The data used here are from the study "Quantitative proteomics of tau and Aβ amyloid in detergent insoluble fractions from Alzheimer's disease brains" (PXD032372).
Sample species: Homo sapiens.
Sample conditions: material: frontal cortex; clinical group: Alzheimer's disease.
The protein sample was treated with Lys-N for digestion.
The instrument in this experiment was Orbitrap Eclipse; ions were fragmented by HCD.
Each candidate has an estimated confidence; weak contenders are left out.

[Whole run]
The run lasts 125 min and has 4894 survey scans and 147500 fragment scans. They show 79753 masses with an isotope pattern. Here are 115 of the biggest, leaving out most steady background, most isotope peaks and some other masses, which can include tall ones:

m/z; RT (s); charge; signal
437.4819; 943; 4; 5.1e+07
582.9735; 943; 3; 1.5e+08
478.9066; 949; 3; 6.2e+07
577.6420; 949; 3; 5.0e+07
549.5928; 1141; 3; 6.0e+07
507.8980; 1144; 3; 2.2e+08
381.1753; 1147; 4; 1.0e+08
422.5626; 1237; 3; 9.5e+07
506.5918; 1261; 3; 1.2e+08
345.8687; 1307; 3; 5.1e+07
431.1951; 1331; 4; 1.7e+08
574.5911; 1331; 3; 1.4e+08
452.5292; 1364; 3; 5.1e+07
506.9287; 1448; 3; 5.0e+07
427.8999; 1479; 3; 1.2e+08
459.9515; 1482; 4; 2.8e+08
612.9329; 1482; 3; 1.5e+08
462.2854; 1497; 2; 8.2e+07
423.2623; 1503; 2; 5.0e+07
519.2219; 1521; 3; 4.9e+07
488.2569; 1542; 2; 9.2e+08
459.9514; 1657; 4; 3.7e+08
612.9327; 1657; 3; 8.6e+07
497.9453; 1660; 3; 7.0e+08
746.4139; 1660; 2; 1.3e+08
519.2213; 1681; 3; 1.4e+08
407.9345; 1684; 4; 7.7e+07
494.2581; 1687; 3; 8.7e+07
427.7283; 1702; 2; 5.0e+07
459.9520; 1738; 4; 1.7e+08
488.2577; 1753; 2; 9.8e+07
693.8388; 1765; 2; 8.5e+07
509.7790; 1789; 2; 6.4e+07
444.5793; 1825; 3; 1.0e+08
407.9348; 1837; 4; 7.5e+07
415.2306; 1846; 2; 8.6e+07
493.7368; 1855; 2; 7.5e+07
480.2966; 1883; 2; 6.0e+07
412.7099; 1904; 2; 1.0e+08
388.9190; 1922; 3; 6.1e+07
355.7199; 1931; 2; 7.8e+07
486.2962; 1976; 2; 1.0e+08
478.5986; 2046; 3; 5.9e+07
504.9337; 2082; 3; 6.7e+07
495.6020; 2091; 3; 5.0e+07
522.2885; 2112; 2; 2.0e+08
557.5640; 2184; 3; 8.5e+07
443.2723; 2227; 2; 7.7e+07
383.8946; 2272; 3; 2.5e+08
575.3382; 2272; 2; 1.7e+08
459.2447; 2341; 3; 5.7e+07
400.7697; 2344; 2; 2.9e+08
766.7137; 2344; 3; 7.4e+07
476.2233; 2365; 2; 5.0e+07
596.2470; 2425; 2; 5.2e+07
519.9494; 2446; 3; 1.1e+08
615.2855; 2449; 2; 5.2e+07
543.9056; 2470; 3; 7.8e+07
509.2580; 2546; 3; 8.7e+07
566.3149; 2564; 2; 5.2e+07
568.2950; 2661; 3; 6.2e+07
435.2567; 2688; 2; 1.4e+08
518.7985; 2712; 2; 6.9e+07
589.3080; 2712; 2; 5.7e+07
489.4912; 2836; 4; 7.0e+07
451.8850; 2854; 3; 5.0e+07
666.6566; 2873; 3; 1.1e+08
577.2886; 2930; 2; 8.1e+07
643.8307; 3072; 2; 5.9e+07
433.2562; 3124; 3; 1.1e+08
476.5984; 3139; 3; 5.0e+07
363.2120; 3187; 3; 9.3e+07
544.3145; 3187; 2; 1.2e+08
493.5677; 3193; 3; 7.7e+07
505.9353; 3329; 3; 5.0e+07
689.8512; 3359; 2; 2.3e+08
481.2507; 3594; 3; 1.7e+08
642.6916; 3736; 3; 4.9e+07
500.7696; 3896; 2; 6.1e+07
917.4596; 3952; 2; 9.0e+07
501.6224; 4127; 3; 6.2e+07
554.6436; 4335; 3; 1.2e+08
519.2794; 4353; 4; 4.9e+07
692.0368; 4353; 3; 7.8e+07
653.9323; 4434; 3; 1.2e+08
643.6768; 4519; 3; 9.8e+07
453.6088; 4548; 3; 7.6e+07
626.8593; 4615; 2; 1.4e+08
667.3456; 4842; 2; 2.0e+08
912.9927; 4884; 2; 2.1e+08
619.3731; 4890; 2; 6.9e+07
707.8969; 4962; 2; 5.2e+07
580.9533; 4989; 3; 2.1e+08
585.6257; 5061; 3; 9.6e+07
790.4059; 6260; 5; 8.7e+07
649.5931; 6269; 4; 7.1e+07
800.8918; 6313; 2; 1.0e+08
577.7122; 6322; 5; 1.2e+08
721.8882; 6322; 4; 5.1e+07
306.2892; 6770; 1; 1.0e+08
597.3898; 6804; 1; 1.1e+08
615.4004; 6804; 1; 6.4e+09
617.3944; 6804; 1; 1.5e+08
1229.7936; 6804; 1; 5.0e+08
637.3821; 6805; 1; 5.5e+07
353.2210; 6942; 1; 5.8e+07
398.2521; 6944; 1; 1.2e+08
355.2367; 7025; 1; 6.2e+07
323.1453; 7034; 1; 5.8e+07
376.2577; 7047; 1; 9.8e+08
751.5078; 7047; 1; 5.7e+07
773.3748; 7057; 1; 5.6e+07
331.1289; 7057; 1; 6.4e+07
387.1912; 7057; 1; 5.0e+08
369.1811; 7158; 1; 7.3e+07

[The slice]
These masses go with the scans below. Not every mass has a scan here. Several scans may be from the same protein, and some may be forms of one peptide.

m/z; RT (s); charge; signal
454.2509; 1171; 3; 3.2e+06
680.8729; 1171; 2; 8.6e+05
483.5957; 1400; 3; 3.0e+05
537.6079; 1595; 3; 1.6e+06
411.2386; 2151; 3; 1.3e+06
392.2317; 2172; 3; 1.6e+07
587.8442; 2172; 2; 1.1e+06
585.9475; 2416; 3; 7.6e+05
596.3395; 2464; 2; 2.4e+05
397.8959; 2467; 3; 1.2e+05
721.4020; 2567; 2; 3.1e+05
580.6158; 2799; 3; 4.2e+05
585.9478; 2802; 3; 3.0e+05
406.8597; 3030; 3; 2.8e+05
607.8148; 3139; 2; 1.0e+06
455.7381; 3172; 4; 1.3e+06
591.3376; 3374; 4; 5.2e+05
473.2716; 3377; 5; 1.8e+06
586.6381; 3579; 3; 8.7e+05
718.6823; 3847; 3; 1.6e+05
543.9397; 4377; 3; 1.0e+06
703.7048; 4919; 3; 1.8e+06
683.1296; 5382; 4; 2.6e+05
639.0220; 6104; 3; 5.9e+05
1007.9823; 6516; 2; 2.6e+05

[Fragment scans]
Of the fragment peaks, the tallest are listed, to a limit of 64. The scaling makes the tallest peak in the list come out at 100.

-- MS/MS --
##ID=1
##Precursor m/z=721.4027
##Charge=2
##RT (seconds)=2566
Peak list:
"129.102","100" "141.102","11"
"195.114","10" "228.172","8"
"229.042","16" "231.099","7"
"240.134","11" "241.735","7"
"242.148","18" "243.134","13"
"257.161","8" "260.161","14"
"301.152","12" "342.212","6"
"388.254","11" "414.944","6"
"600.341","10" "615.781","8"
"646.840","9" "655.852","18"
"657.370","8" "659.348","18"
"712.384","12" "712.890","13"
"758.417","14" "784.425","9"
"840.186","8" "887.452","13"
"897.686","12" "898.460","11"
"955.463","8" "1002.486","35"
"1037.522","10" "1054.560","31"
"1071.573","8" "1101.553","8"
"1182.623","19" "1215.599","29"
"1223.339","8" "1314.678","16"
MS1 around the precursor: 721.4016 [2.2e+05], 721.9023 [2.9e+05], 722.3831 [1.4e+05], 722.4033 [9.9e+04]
Assigned peaks: 260.161 [y2] | 388.254 [y3] | 1071.573 [y10] | 898.460 [b8] | 1054.560 [b10] | 655.852 [b12^2] | 242.148 [y2-H2O] | 243.134 [y2-NH3] | 240.134 [b2-H2O] | 1037.522 [b10-NH3] | 646.840 [b12-H2O^2] | 712.890 [precursor-NH3^2]
Proposed sequence: KEIQNAVN(deam)GVKQI
Est. probability: 0.35
Not ruled out: KEIQN(deam)AVNGVKQI (prob. 0.35); KEIQ(deam)NAVNGVKQI (prob. 0.15)
From: Clusterin (CLU, P10909)

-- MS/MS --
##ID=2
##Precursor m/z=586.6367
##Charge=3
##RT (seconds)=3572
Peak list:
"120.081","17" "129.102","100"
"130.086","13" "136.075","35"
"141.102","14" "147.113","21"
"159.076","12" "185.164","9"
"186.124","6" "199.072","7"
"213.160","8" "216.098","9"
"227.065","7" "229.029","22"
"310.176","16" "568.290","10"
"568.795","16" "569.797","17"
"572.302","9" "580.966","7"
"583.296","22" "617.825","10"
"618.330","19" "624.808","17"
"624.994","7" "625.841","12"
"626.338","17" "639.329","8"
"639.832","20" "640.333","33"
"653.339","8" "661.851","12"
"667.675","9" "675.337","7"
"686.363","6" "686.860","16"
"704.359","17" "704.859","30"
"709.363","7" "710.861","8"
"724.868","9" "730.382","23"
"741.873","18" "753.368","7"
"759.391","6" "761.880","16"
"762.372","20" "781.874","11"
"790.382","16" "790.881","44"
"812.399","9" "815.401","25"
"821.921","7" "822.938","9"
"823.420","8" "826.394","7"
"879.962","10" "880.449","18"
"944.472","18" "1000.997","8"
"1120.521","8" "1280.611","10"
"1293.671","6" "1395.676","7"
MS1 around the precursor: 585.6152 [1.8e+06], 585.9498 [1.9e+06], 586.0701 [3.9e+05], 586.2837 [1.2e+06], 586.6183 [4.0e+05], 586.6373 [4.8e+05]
Assigned peaks: 147.113 [y1] | 310.176 [y2] | 661.851 [y11^2] | 741.873 [y12^2] | 815.401 [y13^2] | 624.808 [b10^2] | 675.337 [b11^2] | 724.868 [b12^2] | 129.102 [y1-H2O] | 130.086 [y1-NH3] | 704.359 [y6-H2O] | 653.339 [y11-NH3^2] | 580.966 [precursor-NH3^3] | 120.081 [imm F] | 136.075 [imm Y]
Proposed sequence: KFC(cam)PLRSFPDTVYK
Est. probability: 0.99
From: Dihydropyrimidinase-related protein 5 (DPYSL5, Q9BPU6)

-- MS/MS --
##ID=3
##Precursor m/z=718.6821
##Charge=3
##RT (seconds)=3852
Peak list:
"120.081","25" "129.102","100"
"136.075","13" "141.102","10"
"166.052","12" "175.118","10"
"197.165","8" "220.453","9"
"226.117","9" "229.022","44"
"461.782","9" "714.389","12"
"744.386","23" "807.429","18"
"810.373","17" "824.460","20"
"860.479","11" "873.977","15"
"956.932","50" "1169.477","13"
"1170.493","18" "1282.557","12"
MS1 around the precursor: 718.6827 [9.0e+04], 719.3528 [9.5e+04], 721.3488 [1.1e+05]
Assigned peaks: 175.118 [y1] | 810.373 [y6] | 1169.477 [y9] | 1282.557 [y10] | 956.932 [y17^2] | 744.386 [b8] | 120.081 [imm F]
Proposed sequence: KISGAEGTKLDDEFLDMER
Est. probability: 0.90
From: Endophilin-A3 (SH3GL3, Q99963)

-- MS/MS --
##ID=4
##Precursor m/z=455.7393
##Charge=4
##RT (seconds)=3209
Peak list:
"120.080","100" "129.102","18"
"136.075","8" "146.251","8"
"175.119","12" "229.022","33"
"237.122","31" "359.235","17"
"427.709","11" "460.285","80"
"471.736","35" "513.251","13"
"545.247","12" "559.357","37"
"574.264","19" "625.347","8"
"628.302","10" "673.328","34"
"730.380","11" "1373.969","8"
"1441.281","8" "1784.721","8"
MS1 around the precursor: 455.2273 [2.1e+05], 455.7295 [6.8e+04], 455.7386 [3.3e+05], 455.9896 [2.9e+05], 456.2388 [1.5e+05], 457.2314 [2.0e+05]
Assigned peaks: nothing assigned
Proposed sequence: not identified

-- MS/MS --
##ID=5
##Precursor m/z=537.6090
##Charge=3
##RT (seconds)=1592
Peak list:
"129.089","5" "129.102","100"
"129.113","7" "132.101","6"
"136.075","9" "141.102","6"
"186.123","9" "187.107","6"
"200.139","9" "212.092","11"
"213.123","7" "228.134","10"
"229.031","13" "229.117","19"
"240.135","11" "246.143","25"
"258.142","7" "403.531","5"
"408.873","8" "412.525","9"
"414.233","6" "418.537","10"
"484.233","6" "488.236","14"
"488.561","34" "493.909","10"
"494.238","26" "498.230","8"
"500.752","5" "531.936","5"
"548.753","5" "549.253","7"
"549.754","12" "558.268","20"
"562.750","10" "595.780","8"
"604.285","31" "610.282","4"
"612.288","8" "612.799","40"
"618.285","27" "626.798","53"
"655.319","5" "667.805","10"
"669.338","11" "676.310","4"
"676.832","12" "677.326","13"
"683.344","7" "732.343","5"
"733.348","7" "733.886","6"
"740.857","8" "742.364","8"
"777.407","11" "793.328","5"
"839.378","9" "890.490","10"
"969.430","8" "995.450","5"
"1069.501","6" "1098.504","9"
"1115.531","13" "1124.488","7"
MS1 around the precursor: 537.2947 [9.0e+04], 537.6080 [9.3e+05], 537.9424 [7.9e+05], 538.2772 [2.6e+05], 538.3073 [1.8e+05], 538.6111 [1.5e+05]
Assigned peaks: 132.101 [y1] | 246.143 [y2] | 1069.501 [y9] | 258.142 [b2] | 414.233 [b4] | 500.752 [b9^2] | 1115.531 [b10] | 558.268 [b10^2] | 626.798 [b11^2] | 683.344 [b12^2] | 228.134 [y2-H2O] | 229.117 [y2-NH3] | 733.348 [y13-NH3^2] | 240.135 [b2-H2O] | 1098.504 [b10-NH3] | 549.754 [b10-NH3^2] | 618.285 [b11-NH3^2] | 531.936 [precursor-NH3^3]
Proposed sequence: KEGVKTENNDHINL
Est. probability: 0.99
From: Small ubiquitin-related modifier 2 (SUMO2, P61956)

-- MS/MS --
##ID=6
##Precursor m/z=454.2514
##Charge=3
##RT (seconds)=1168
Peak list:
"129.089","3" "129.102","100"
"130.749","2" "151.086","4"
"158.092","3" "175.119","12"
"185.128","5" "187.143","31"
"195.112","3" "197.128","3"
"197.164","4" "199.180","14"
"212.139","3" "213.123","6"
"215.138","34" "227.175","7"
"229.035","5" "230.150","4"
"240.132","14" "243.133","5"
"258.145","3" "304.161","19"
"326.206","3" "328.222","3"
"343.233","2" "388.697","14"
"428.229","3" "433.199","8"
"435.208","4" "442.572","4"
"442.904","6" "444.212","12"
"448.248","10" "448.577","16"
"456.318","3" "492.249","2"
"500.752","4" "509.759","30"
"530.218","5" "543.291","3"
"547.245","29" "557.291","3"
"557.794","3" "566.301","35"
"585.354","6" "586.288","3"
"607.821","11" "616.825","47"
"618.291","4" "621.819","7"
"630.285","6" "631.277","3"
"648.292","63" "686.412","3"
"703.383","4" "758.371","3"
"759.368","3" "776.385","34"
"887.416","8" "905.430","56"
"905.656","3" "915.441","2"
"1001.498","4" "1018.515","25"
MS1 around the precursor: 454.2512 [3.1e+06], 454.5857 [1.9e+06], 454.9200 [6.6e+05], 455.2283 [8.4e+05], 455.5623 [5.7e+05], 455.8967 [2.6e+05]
Assigned peaks: 175.119 [y1] | 304.161 [y2] | 433.199 [y3] | 547.245 [y4] | 648.292 [y5] | 776.385 [y6] | 388.697 [y6^2] | 905.430 [y7] | 1018.515 [y8] | 509.759 [y8^2] | 566.301 [y9^2] | 616.825 [y10^2] | 230.150 [b2] | 343.233 [b3] | 456.318 [b4] | 585.354 [b5] | 158.092 [y1-NH3] | 530.218 [y4-NH3] | 630.285 [y5-H2O] | 758.371 [y6-H2O] | 759.368 [y6-NH3] | 887.416 [y7-H2O] | 444.212 [y7-H2O^2] | 500.752 [y8-H2O^2] | 557.291 [y9-H2O^2] | 557.794 [y9-NH3^2] | 607.821 [y10-H2O^2] | 212.139 [b2-H2O] | 213.123 [b2-NH3] | 326.206 [b3-NH3] | 448.248 [precursor-H2O^3] | 448.577 [precursor-NH3^3] | 187.143 [internal TL-CO] | 197.128 [internal TL-H2O] | 199.180 [internal LI-CO] | 215.138 [internal TL] | 227.175 [internal LI] | 240.132 [internal EK-H2O] | 243.133 [internal IE] | 258.145 [internal EK] | 328.222 [internal TLI]
Proposed sequence: KTLIEKTNEER
Est. probability: 0.99
From: Clusterin (CLU, P10909)

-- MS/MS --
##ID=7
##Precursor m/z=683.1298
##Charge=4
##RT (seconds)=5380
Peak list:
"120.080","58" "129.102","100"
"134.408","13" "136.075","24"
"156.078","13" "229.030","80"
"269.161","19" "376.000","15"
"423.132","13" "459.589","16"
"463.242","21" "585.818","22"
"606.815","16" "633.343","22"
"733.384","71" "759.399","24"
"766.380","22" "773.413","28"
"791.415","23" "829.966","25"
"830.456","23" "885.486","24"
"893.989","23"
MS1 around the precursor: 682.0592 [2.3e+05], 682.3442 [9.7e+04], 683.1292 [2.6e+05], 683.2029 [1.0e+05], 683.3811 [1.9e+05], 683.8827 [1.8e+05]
Assigned peaks: 269.161 [y2] | 136.075 [y3^3] | 463.242 [y4] | 773.413 [y13^2] | 829.966 [y14^2] | 893.989 [y15^2] | 733.384 [b6] | 830.456 [b7] | 885.486 [y15-NH3^2] | 120.080 [b2-H2O^2]
Proposed sequence: KQTFIDPLQLLQDKDLKEIGHHL
Est. probability: 0.90
From: Endophilin-A3 (SH3GL3, Q99963)

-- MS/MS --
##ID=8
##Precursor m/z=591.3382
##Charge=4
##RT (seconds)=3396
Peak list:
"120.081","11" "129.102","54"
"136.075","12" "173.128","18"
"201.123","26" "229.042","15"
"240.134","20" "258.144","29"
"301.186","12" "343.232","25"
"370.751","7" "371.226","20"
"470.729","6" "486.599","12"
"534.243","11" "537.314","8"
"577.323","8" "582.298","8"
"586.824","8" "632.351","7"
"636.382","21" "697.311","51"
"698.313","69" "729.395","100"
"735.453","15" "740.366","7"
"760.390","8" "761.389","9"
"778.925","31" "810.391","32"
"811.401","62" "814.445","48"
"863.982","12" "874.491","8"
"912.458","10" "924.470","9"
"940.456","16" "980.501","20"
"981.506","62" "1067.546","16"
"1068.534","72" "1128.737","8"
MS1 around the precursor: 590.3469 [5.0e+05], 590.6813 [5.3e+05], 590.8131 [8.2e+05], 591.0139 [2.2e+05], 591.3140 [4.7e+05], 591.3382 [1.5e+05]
Assigned peaks: 301.186 [y3] | 537.314 [y5] | 636.382 [y6] | 735.453 [y7] | 586.824 [b10^2] | 729.395 [b13^2] | 486.599 [b13^3] | 778.925 [b14^2] | 814.445 [b15^2] | 863.982 [b16^2] | 129.102 [y1-H2O] | 136.075 [imm Y]
Proposed sequence: KVRGVDRTPYLGDVAVVVHPGK
Est. probability: 0.90
From: Dihydropyrimidinase-related protein 5 (DPYSL5, Q9BPU6)

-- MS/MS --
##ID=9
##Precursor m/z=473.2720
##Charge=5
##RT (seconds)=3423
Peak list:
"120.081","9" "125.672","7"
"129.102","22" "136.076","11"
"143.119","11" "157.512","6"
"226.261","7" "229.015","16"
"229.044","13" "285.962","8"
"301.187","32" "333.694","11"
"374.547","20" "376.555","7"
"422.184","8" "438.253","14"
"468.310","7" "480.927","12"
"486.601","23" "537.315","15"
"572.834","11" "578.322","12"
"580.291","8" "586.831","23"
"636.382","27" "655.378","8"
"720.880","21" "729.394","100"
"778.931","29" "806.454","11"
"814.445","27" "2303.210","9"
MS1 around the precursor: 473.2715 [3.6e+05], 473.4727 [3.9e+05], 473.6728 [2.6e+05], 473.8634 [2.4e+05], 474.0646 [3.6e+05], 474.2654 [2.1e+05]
Same neutral mass as scan 8, in a different charge state and at about the same time. Recurring here: scan 8's b10^2, b13^2, b13^3, b14^2, b15^2, y3, y5 and y6.
Assigned peaks: 301.187 [y3] | 537.315 [y5] | 636.382 [y6] | 586.831 [b10^2] | 729.394 [b13^2] | 486.601 [b13^3] | 778.931 [b14^2] | 814.445 [b15^2] | 129.102 [y1-H2O] | 578.322 [b10-NH3^2] | 720.880 [b13-NH3^2] | 136.076 [imm Y]
Proposed sequence: KVRGVDRTPYLGDVAVVVHPGK
Est. probability: 0.90
From: Dihydropyrimidinase-related protein 5 (DPYSL5, Q9BPU6)

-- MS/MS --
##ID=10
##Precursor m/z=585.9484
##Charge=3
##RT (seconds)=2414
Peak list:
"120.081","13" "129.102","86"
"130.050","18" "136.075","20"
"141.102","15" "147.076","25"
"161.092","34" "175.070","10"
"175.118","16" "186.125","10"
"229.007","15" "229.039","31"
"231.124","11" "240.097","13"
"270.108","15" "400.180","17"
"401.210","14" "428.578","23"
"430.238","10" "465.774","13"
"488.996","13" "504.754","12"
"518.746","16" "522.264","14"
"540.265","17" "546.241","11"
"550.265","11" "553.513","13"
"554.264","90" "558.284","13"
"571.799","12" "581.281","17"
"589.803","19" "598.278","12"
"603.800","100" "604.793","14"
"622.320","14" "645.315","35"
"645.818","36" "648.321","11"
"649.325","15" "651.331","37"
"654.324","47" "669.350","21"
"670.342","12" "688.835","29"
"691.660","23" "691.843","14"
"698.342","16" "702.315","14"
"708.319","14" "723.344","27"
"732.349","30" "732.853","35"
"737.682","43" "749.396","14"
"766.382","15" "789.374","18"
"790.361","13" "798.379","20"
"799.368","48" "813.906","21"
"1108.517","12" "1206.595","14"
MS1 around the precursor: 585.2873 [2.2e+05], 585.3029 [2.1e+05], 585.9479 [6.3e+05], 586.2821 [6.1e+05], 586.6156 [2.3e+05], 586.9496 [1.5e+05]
Assigned peaks: 161.092 [y2] | 518.746 [b8^2] | 554.264 [b9^2] | 1206.595 [b10] | 603.800 [b10^2] | 654.324 [b11^2] | 798.379 [b14^2] | 645.315 [b11-H2O^2] | 688.835 [b12-H2O^2] | 732.349 [b13-H2O^2] | 789.374 [b14-H2O^2] | 120.081 [imm F] | 645.818 [b11-H2O^2+i] | 732.853 [b13-H2O^2+i]
Proposed sequence: KM(ox)DENRFVAVTSSNAA
Est. probability: 0.90
From: Dihydropyrimidinase-related protein 5 (DPYSL5, Q9BPU6)

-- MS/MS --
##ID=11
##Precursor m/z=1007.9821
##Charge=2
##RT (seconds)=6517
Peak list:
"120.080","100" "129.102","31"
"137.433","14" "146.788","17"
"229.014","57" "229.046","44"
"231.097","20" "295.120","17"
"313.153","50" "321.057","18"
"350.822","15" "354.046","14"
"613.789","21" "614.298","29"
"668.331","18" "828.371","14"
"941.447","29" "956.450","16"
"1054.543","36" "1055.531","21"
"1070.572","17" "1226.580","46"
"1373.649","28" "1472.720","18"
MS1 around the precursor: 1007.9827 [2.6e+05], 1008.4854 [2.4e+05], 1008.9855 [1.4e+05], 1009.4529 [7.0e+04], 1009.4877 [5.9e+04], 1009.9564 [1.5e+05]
Assigned peaks: 313.153 [y2] | 668.331 [b6] | 828.371 [b7] | 941.447 [b8] | 1054.543 [b9] | 1226.580 [b11] | 613.789 [b11^2] | 1373.649 [b12] | 1472.720 [b13] | 231.097 [internal TE] | 120.080 [imm F]
Proposed sequence: KAENPQC(cam)LLGDFVTEFF
Est. probability: 0.99
From: Rab3 GTPase-activating protein catalytic subunit (RAB3GAP1, Q15042)

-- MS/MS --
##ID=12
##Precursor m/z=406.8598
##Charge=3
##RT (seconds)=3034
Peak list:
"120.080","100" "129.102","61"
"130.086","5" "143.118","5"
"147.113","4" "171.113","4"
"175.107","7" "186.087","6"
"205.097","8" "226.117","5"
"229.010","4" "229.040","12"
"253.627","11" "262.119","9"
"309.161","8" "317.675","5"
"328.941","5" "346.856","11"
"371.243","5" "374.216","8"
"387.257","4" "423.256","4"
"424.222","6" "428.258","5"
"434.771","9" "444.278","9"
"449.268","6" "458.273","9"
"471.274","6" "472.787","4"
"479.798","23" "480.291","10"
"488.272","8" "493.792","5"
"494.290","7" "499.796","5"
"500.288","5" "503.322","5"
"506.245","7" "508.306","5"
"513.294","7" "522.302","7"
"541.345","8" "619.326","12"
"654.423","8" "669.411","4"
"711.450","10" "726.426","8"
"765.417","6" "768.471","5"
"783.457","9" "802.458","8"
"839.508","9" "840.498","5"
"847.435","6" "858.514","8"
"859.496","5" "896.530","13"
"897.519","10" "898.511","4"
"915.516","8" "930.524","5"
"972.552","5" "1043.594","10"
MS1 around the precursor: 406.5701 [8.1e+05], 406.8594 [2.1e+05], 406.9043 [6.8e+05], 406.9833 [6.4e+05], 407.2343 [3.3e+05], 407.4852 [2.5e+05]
Assigned peaks: nothing assigned
Proposed sequence: none found

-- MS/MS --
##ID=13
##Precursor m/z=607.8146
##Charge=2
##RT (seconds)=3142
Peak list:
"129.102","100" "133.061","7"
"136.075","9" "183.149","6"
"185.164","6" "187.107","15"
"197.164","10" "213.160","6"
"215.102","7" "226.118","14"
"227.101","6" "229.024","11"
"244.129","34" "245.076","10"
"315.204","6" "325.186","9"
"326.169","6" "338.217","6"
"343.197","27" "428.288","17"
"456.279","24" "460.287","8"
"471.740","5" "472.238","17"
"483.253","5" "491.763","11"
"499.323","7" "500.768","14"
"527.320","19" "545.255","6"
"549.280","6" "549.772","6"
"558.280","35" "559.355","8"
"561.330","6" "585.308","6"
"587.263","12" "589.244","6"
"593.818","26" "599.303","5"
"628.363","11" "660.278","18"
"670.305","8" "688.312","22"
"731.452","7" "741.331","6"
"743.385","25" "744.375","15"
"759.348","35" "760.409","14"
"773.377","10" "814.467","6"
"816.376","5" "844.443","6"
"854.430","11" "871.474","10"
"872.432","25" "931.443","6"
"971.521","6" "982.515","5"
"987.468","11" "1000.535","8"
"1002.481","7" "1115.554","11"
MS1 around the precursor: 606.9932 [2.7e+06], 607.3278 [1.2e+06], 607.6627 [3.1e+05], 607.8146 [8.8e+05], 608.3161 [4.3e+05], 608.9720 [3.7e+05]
Assigned peaks: 244.129 [y2] | 343.197 [y3] | 456.279 [y4] | 527.320 [y5] | 589.244 [b6] | 688.312 [b7] | 759.348 [b8] | 872.432 [b9] | 226.118 [y2-H2O] | 227.101 [y2-NH3] | 325.186 [y3-H2O] | 326.169 [y3-NH3] | 670.305 [b7-H2O] | 854.430 [b9-H2O] | 844.443 [a9] | 599.303 [precursor-NH3^2]
Proposed sequence: STDTSPVAIVPQ
Est. probability: 0.90

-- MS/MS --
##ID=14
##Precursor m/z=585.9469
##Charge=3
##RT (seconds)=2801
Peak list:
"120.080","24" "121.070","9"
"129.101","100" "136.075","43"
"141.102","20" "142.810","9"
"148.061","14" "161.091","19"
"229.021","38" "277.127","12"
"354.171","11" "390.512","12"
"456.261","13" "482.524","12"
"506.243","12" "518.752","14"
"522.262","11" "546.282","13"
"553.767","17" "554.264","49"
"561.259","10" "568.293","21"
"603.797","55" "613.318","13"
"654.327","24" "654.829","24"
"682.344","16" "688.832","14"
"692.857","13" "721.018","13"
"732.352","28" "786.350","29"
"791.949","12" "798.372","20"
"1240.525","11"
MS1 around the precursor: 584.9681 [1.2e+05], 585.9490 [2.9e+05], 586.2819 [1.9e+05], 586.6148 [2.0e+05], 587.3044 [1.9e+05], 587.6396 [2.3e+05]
Same precursor as scan 10, but 6 min later. Recurring here: scan 10's b8^2, b9^2, b10^2, b11^2, b14^2 and y2.
Assigned peaks: 161.091 [y2] | 518.752 [b8^2] | 554.264 [b9^2] | 603.797 [b10^2] | 654.327 [b11^2] | 798.372 [b14^2] | 688.832 [b12-H2O^2] | 732.352 [b13-H2O^2] | 120.080 [imm F] | 654.829 [b11^2+i]
Proposed sequence: KM(ox)DENRFVAVTSSNAA
Est. probability: 0.90
From: Dihydropyrimidinase-related protein 5 (DPYSL5, Q9BPU6)

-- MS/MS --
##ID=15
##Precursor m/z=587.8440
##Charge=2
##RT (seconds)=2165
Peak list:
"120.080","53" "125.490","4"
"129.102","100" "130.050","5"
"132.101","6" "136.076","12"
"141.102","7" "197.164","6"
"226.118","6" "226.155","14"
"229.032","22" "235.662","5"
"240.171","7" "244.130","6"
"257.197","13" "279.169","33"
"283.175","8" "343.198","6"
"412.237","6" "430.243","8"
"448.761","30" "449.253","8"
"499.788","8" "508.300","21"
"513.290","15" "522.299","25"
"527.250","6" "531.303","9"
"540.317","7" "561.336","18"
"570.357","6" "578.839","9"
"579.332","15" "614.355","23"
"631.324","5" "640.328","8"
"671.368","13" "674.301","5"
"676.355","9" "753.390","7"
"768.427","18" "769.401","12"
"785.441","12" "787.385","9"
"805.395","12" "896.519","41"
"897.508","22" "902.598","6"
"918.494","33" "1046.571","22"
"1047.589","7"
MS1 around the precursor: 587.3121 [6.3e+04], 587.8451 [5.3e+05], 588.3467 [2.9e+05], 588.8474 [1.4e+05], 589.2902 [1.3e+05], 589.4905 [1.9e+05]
Assigned peaks: 132.101 [y1] | 279.169 [y2] | 561.336 [y5] | 676.355 [y6] | 805.395 [y7] | 918.494 [y8] | 1046.571 [y9] | 257.197 [b2] | 614.355 [b5] | 671.368 [b6] | 768.427 [b7] | 896.519 [b8] | 448.761 [b8^2] | 522.299 [b9^2] | 787.385 [y7-H2O] | 240.171 [b2-NH3] | 513.290 [b9-H2O^2] | 578.839 [precursor-H2O^2] | 579.332 [precursor-NH3^2] | 226.155 [internal PK] | 283.175 [internal GPK] | 430.243 [internal GPKF] | 120.080 [imm F]
Proposed sequence: KKLEDGPKFL
Est. probability: 0.99
From: Elongation factor 1-alpha 1 (EEF1A1, P68104) (or a close relative)

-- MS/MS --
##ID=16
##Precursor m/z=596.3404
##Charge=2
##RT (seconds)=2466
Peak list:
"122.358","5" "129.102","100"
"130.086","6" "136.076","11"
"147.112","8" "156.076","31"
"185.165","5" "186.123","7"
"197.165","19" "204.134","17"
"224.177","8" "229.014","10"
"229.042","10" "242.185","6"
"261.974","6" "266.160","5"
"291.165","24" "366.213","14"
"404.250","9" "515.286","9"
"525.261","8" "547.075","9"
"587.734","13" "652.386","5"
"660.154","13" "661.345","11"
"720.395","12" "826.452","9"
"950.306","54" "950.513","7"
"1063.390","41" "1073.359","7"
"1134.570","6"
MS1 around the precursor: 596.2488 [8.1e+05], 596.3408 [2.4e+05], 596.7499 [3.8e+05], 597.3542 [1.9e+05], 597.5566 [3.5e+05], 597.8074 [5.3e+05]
Assigned peaks: 156.076 [y1] | 366.213 [y3] | 720.395 [y7] | 950.513 [y9] | 242.185 [b2] | 826.452 [b8] | 224.177 [b2-H2O]
Proposed sequence: KLTEPASVPIH
Est. probability: 0.90
From: Rab3 GTPase-activating protein catalytic subunit (RAB3GAP1, Q15042)

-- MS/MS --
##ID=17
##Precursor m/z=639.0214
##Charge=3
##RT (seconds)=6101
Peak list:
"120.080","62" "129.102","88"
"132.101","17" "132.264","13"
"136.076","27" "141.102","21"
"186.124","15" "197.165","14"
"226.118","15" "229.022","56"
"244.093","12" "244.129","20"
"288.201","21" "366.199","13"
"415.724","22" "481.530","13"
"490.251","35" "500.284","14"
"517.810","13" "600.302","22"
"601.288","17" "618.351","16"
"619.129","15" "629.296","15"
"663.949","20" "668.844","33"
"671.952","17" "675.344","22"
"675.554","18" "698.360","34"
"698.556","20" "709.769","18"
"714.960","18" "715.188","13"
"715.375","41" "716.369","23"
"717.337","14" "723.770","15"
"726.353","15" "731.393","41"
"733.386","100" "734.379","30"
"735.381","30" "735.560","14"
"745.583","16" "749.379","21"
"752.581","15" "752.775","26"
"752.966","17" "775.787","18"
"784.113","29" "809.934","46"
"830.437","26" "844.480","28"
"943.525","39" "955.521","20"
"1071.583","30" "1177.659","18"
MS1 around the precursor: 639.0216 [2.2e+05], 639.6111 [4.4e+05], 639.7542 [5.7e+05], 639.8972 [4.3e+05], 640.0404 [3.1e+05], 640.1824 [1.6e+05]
Compared with scan 7, this peptide measures about 814.45 Da lighter. Shared peaks include that scan's b6 and b7. Moved by the same mass, divided by the ion's charge: scan 7's y13^2 to 366.199 (y6^2 here).
Assigned peaks: 132.101 [y1] | 490.251 [y4] | 731.393 [y6] | 366.199 [y6^2] | 844.480 [y7] | 733.386 [b6] | 830.437 [b7] | 415.724 [b7^2] | 943.525 [b8] | 1071.583 [b9] | 600.302 [y5-H2O] | 601.288 [y5-NH3] | 955.521 [y8-NH3] | 120.080 [b2-H2O^2] | 715.375 [b6-H2O] | 716.369 [b6-NH3]
Proposed sequence: KQTFIDPLQLLQDKDL
Est. probability: 0.99
From: Endophilin-A3 (SH3GL3, Q99963)

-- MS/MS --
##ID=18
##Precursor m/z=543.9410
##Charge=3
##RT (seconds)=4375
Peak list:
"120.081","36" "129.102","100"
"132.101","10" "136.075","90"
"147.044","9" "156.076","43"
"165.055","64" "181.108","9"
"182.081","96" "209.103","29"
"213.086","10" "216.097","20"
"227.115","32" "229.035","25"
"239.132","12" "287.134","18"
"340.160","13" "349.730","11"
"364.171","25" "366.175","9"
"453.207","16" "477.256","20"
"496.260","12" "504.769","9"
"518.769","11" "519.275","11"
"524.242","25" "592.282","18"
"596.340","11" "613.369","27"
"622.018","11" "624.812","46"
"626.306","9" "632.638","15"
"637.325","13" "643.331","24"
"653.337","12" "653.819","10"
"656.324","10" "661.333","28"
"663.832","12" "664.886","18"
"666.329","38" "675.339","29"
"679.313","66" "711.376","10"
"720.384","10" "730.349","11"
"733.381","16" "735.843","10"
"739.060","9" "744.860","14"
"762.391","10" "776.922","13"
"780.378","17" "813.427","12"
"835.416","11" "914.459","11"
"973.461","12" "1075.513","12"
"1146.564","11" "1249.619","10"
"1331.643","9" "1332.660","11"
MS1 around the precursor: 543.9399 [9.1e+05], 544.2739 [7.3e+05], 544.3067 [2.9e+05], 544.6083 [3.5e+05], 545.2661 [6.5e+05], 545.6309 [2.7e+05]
Assigned peaks: 182.081 [y1] | 518.769 [b8^2] | 624.812 [b10^2] | 675.339 [b11^2] | 1331.643 [b11-H2O] | 1332.660 [b11-NH3] | 666.329 [b11-H2O^2] | 120.081 [imm F] | 136.075 [imm Y] | 519.275 [b8^2+i]
Proposed sequence: KFC(cam)PLRSFPDTVY
Est. probability: 0.90
From: Dihydropyrimidinase-related protein 5 (DPYSL5, Q9BPU6)

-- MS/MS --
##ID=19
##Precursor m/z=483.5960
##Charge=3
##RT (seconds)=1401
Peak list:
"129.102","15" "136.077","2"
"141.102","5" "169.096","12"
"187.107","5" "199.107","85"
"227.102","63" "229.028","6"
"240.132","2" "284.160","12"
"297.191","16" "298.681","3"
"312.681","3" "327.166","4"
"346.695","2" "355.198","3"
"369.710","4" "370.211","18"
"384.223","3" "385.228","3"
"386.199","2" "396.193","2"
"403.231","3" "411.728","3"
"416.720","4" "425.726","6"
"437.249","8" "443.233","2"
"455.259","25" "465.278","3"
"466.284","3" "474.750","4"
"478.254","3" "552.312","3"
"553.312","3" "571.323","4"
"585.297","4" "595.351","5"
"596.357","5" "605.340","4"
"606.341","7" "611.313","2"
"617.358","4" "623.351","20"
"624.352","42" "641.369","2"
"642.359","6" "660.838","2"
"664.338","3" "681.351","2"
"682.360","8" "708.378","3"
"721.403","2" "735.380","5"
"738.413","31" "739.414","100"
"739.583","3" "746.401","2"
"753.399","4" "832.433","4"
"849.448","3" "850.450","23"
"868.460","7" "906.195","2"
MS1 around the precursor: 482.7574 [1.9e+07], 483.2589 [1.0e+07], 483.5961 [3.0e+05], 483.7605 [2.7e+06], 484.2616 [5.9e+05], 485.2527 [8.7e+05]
Assigned peaks: 403.231 [y3] | 617.358 [y5] | 746.401 [y6] | 611.313 [y10^2] | 660.838 [y11^2] | 832.433 [b7] | 416.720 [b7^2] | 386.199 [y3-NH3] | 642.359 [b11-H2O^2]
Proposed sequence: KVKAEM(ox)ETLVRE
Est. probability: 0.90
From: Dihydropyrimidinase-related protein 5 (DPYSL5, Q9BPU6)
Likely co-fragmented peptide: PEPAKSAPAP [z=2] - 187.107 [y2] | 227.102 [b2] | 284.160 [y3] | 355.198 [y4] | 738.413 [y8] | 849.448 [b9]

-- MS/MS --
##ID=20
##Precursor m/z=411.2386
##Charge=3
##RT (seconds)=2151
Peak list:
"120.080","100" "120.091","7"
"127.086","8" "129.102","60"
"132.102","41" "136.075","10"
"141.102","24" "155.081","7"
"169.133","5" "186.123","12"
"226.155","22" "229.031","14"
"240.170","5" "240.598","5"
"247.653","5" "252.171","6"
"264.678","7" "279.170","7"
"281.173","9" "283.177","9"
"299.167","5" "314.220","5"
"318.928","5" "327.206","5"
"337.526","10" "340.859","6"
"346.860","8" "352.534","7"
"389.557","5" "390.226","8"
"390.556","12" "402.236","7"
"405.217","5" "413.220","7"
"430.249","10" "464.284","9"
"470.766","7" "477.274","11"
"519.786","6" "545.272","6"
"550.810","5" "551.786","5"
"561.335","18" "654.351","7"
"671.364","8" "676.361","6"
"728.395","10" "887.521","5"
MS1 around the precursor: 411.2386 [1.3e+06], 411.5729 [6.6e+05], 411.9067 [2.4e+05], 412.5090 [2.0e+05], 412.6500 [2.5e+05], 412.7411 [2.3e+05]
Compared with scan 15, this peptide measures about 57.02 Da heavier. Shared peaks include that scan's y1, y2, y5 and y6. Shifted by that mass, divided by the ion's charge: that scan's b2 to 314.220 (b3 here), b5 to 671.364 (b6 here), b6 to 728.395 (b7 here), b8^2 to 477.274 (b9^2 here), b9^2 to 550.810 (b10^2 here).
Assigned peaks: 132.102 [y1] | 279.170 [y2] | 561.335 [y5] | 281.173 [y5^2] | 676.361 [y6] | 186.123 [b2] | 314.220 [b3] | 671.364 [b6] | 728.395 [b7] | 413.220 [b8^2] | 477.274 [b9^2] | 550.810 [b10^2] | 654.351 [b6-NH3] | 127.086 [internal GP-CO] | 155.081 [internal GP] | 226.155 [internal PK] | 283.177 [internal GPK] | 120.080 [imm F]
Proposed sequence: GKKLEDGPKFL
Est. probability: 0.70
Not ruled out: (cam)-KKLEDGPKFL (prob. 0.05)

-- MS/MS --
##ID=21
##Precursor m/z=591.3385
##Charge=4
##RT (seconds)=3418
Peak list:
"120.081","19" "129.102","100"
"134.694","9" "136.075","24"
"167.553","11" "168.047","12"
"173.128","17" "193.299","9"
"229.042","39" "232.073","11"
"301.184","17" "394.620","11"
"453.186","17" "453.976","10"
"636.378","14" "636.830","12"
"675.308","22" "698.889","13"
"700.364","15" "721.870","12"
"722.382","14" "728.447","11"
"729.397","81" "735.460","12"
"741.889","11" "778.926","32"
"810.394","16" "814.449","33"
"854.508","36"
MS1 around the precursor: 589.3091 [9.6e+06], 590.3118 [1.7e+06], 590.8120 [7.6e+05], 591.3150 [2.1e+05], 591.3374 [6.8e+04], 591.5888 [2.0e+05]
The same precursor as scan 8 and at about the same time. Shared peaks include scan 8's b13^2, b14^2, b15^2, y3, y6 and y7.
Assigned peaks: 301.184 [y3] | 636.378 [y6] | 735.460 [y7] | 729.397 [b13^2] | 778.926 [b14^2] | 814.449 [b15^2] | 129.102 [y1-H2O] | 136.075 [imm Y]
Proposed sequence: KVRGVDRTPYLGDVAVVVHPGK
Est. probability: 0.60
From: Dihydropyrimidinase-related protein 5 (DPYSL5, Q9BPU6), if the peptide is right

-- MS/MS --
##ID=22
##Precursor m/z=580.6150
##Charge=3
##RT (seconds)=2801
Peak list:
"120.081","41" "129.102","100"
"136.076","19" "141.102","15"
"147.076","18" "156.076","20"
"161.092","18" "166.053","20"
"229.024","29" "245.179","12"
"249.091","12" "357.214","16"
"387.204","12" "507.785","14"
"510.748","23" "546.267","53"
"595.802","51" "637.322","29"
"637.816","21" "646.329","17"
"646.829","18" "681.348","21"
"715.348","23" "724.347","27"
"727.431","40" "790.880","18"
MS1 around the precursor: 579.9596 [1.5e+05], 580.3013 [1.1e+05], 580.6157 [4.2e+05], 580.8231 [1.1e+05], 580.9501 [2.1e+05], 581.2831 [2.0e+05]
Against scan 14, the neutral mass is about 16.00 Da lighter. Recurring here: scan 14's y2. Moved by the same mass, divided by the ion's charge: scan 14's b8^2 to 510.748, b9^2 to 546.267, b10^2 to 595.802, b11^2 to 646.329.
Assigned peaks: 161.092 [y2] | 510.748 [b8^2] | 546.267 [b9^2] | 595.802 [b10^2] | 646.329 [b11^2] | 637.322 [b11-H2O^2] | 637.816 [b11-NH3^2] | 724.347 [b13-H2O^2] | 120.081 [imm F] | 646.829 [b11^2+i]
Proposed sequence: KMDENRFVAVTSSNAA
Est. probability: 0.90
From: Dihydropyrimidinase-related protein 5 (DPYSL5, Q9BPU6)

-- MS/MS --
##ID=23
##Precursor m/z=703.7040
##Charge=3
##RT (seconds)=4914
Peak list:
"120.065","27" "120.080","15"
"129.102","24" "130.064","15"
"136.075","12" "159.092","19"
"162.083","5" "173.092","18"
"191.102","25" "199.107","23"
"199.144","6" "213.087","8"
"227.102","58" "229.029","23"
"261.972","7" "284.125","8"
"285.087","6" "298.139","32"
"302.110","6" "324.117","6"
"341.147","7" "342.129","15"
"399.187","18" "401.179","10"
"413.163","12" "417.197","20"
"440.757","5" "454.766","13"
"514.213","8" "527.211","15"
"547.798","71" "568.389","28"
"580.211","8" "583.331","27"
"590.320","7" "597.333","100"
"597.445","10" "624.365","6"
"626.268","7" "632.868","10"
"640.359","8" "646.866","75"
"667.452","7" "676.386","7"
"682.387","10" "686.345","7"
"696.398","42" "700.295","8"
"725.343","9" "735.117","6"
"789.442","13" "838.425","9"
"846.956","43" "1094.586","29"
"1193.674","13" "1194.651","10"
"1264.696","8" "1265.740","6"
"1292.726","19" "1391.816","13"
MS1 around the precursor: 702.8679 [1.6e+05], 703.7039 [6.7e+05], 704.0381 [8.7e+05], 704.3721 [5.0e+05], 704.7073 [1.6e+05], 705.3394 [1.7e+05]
Assigned peaks: 120.065 [y1] | 191.102 [y2] | 417.197 [y4] | 568.389 [b5] | 454.766 [b9^2] | 1094.586 [b11] | 547.798 [b11^2] | 1193.674 [b12] | 597.333 [b12^2] | 1292.726 [b13] | 646.866 [b13^2] | 696.398 [b14^2] | 789.442 [b15^2] | 846.956 [b16^2] | 173.092 [y2-H2O] | 399.187 [y4-H2O] | 514.213 [y5-H2O] | 700.295 [y6-H2O] | 199.107 [internal PE-CO] | 199.144 [internal VV] | 213.087 [internal DP] | 227.102 [internal PE] | 298.139 [internal PEA] | 302.110 [internal WD] | 324.117 [internal DPE-H2O] | 342.129 [internal DPE] | 401.179 [internal VWD] | 413.163 [internal DPEA] | 527.211 [internal PGADAD] | 159.092 [imm W]
Proposed sequence: KGRIIPGADADVVVWDPEAT
Est. probability: 0.99
From: Dihydropyrimidinase-related protein 5 (DPYSL5, Q9BPU6)

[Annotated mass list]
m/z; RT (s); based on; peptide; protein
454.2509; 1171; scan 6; KTLIEKTNEER; CLU
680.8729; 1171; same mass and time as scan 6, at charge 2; KTLIEKTNEER; CLU
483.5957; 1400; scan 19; KVKAEM(ox)ETLVRE; DPYSL5
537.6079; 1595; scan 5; KEGVKTENNDHINL; SUMO2
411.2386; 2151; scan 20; GKKLEDGPKFL (uncertain); -
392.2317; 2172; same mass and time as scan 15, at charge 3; KKLEDGPKFL; EEF1A1 (or a close relative)
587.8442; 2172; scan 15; KKLEDGPKFL; EEF1A1 (or a close relative)
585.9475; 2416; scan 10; KM(ox)DENRFVAVTSSNAA; DPYSL5
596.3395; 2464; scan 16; KLTEPASVPIH; RAB3GAP1
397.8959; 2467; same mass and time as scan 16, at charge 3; KLTEPASVPIH; RAB3GAP1
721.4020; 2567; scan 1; KEIQNAVN(deam)GVKQI (site uncertain); CLU
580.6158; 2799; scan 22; KMDENRFVAVTSSNAA; DPYSL5
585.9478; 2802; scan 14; KM(ox)DENRFVAVTSSNAA; DPYSL5
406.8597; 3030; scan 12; no label; -
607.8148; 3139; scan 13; STDTSPVAIVPQ; -
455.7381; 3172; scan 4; no label; -
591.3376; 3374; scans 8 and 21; KVRGVDRTPYLGDVAVVVHPGK; DPYSL5
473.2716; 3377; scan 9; KVRGVDRTPYLGDVAVVVHPGK; DPYSL5
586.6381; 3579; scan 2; KFC(cam)PLRSFPDTVYK; DPYSL5
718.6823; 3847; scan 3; KISGAEGTKLDDEFLDMER; SH3GL3
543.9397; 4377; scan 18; KFC(cam)PLRSFPDTVY; DPYSL5
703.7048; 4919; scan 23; KGRIIPGADADVVVWDPEAT; DPYSL5
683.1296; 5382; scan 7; KQTFIDPLQLLQDKDLKEIGHHL; SH3GL3
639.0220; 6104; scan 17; KQTFIDPLQLLQDKDL; SH3GL3
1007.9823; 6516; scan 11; KAENPQC(cam)LLGDFVTEFF; RAB3GAP1

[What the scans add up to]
- Scans 1 and 6: 2 peptides of Clusterin (CLU, P10909). These scans cover residues 44-67 of its 449 residues.
- Scans 2, 8, 9, 10, 14, 18, 19, 22 and 23: 6 peptides of Dihydropyrimidinase-related protein 5 (DPYSL5, Q9BPU6). These scans cover residues 140-151, 367-382, 391-410, 460-473 and 483-504 of its 564 residues. Scan 21 may belong here too.
- Scans 3, 7 and 17: 3 peptides of Endophilin-A3 (SH3GL3, Q99963). These scans cover residues 20-38 and 136-158 of its 347 residues.
- Scans 11 and 16: 2 peptides of Rab3 GTPase-activating protein catalytic subunit (RAB3GAP1, Q15042). These scans cover residues 316-332 and 366-376 of its 981 residues.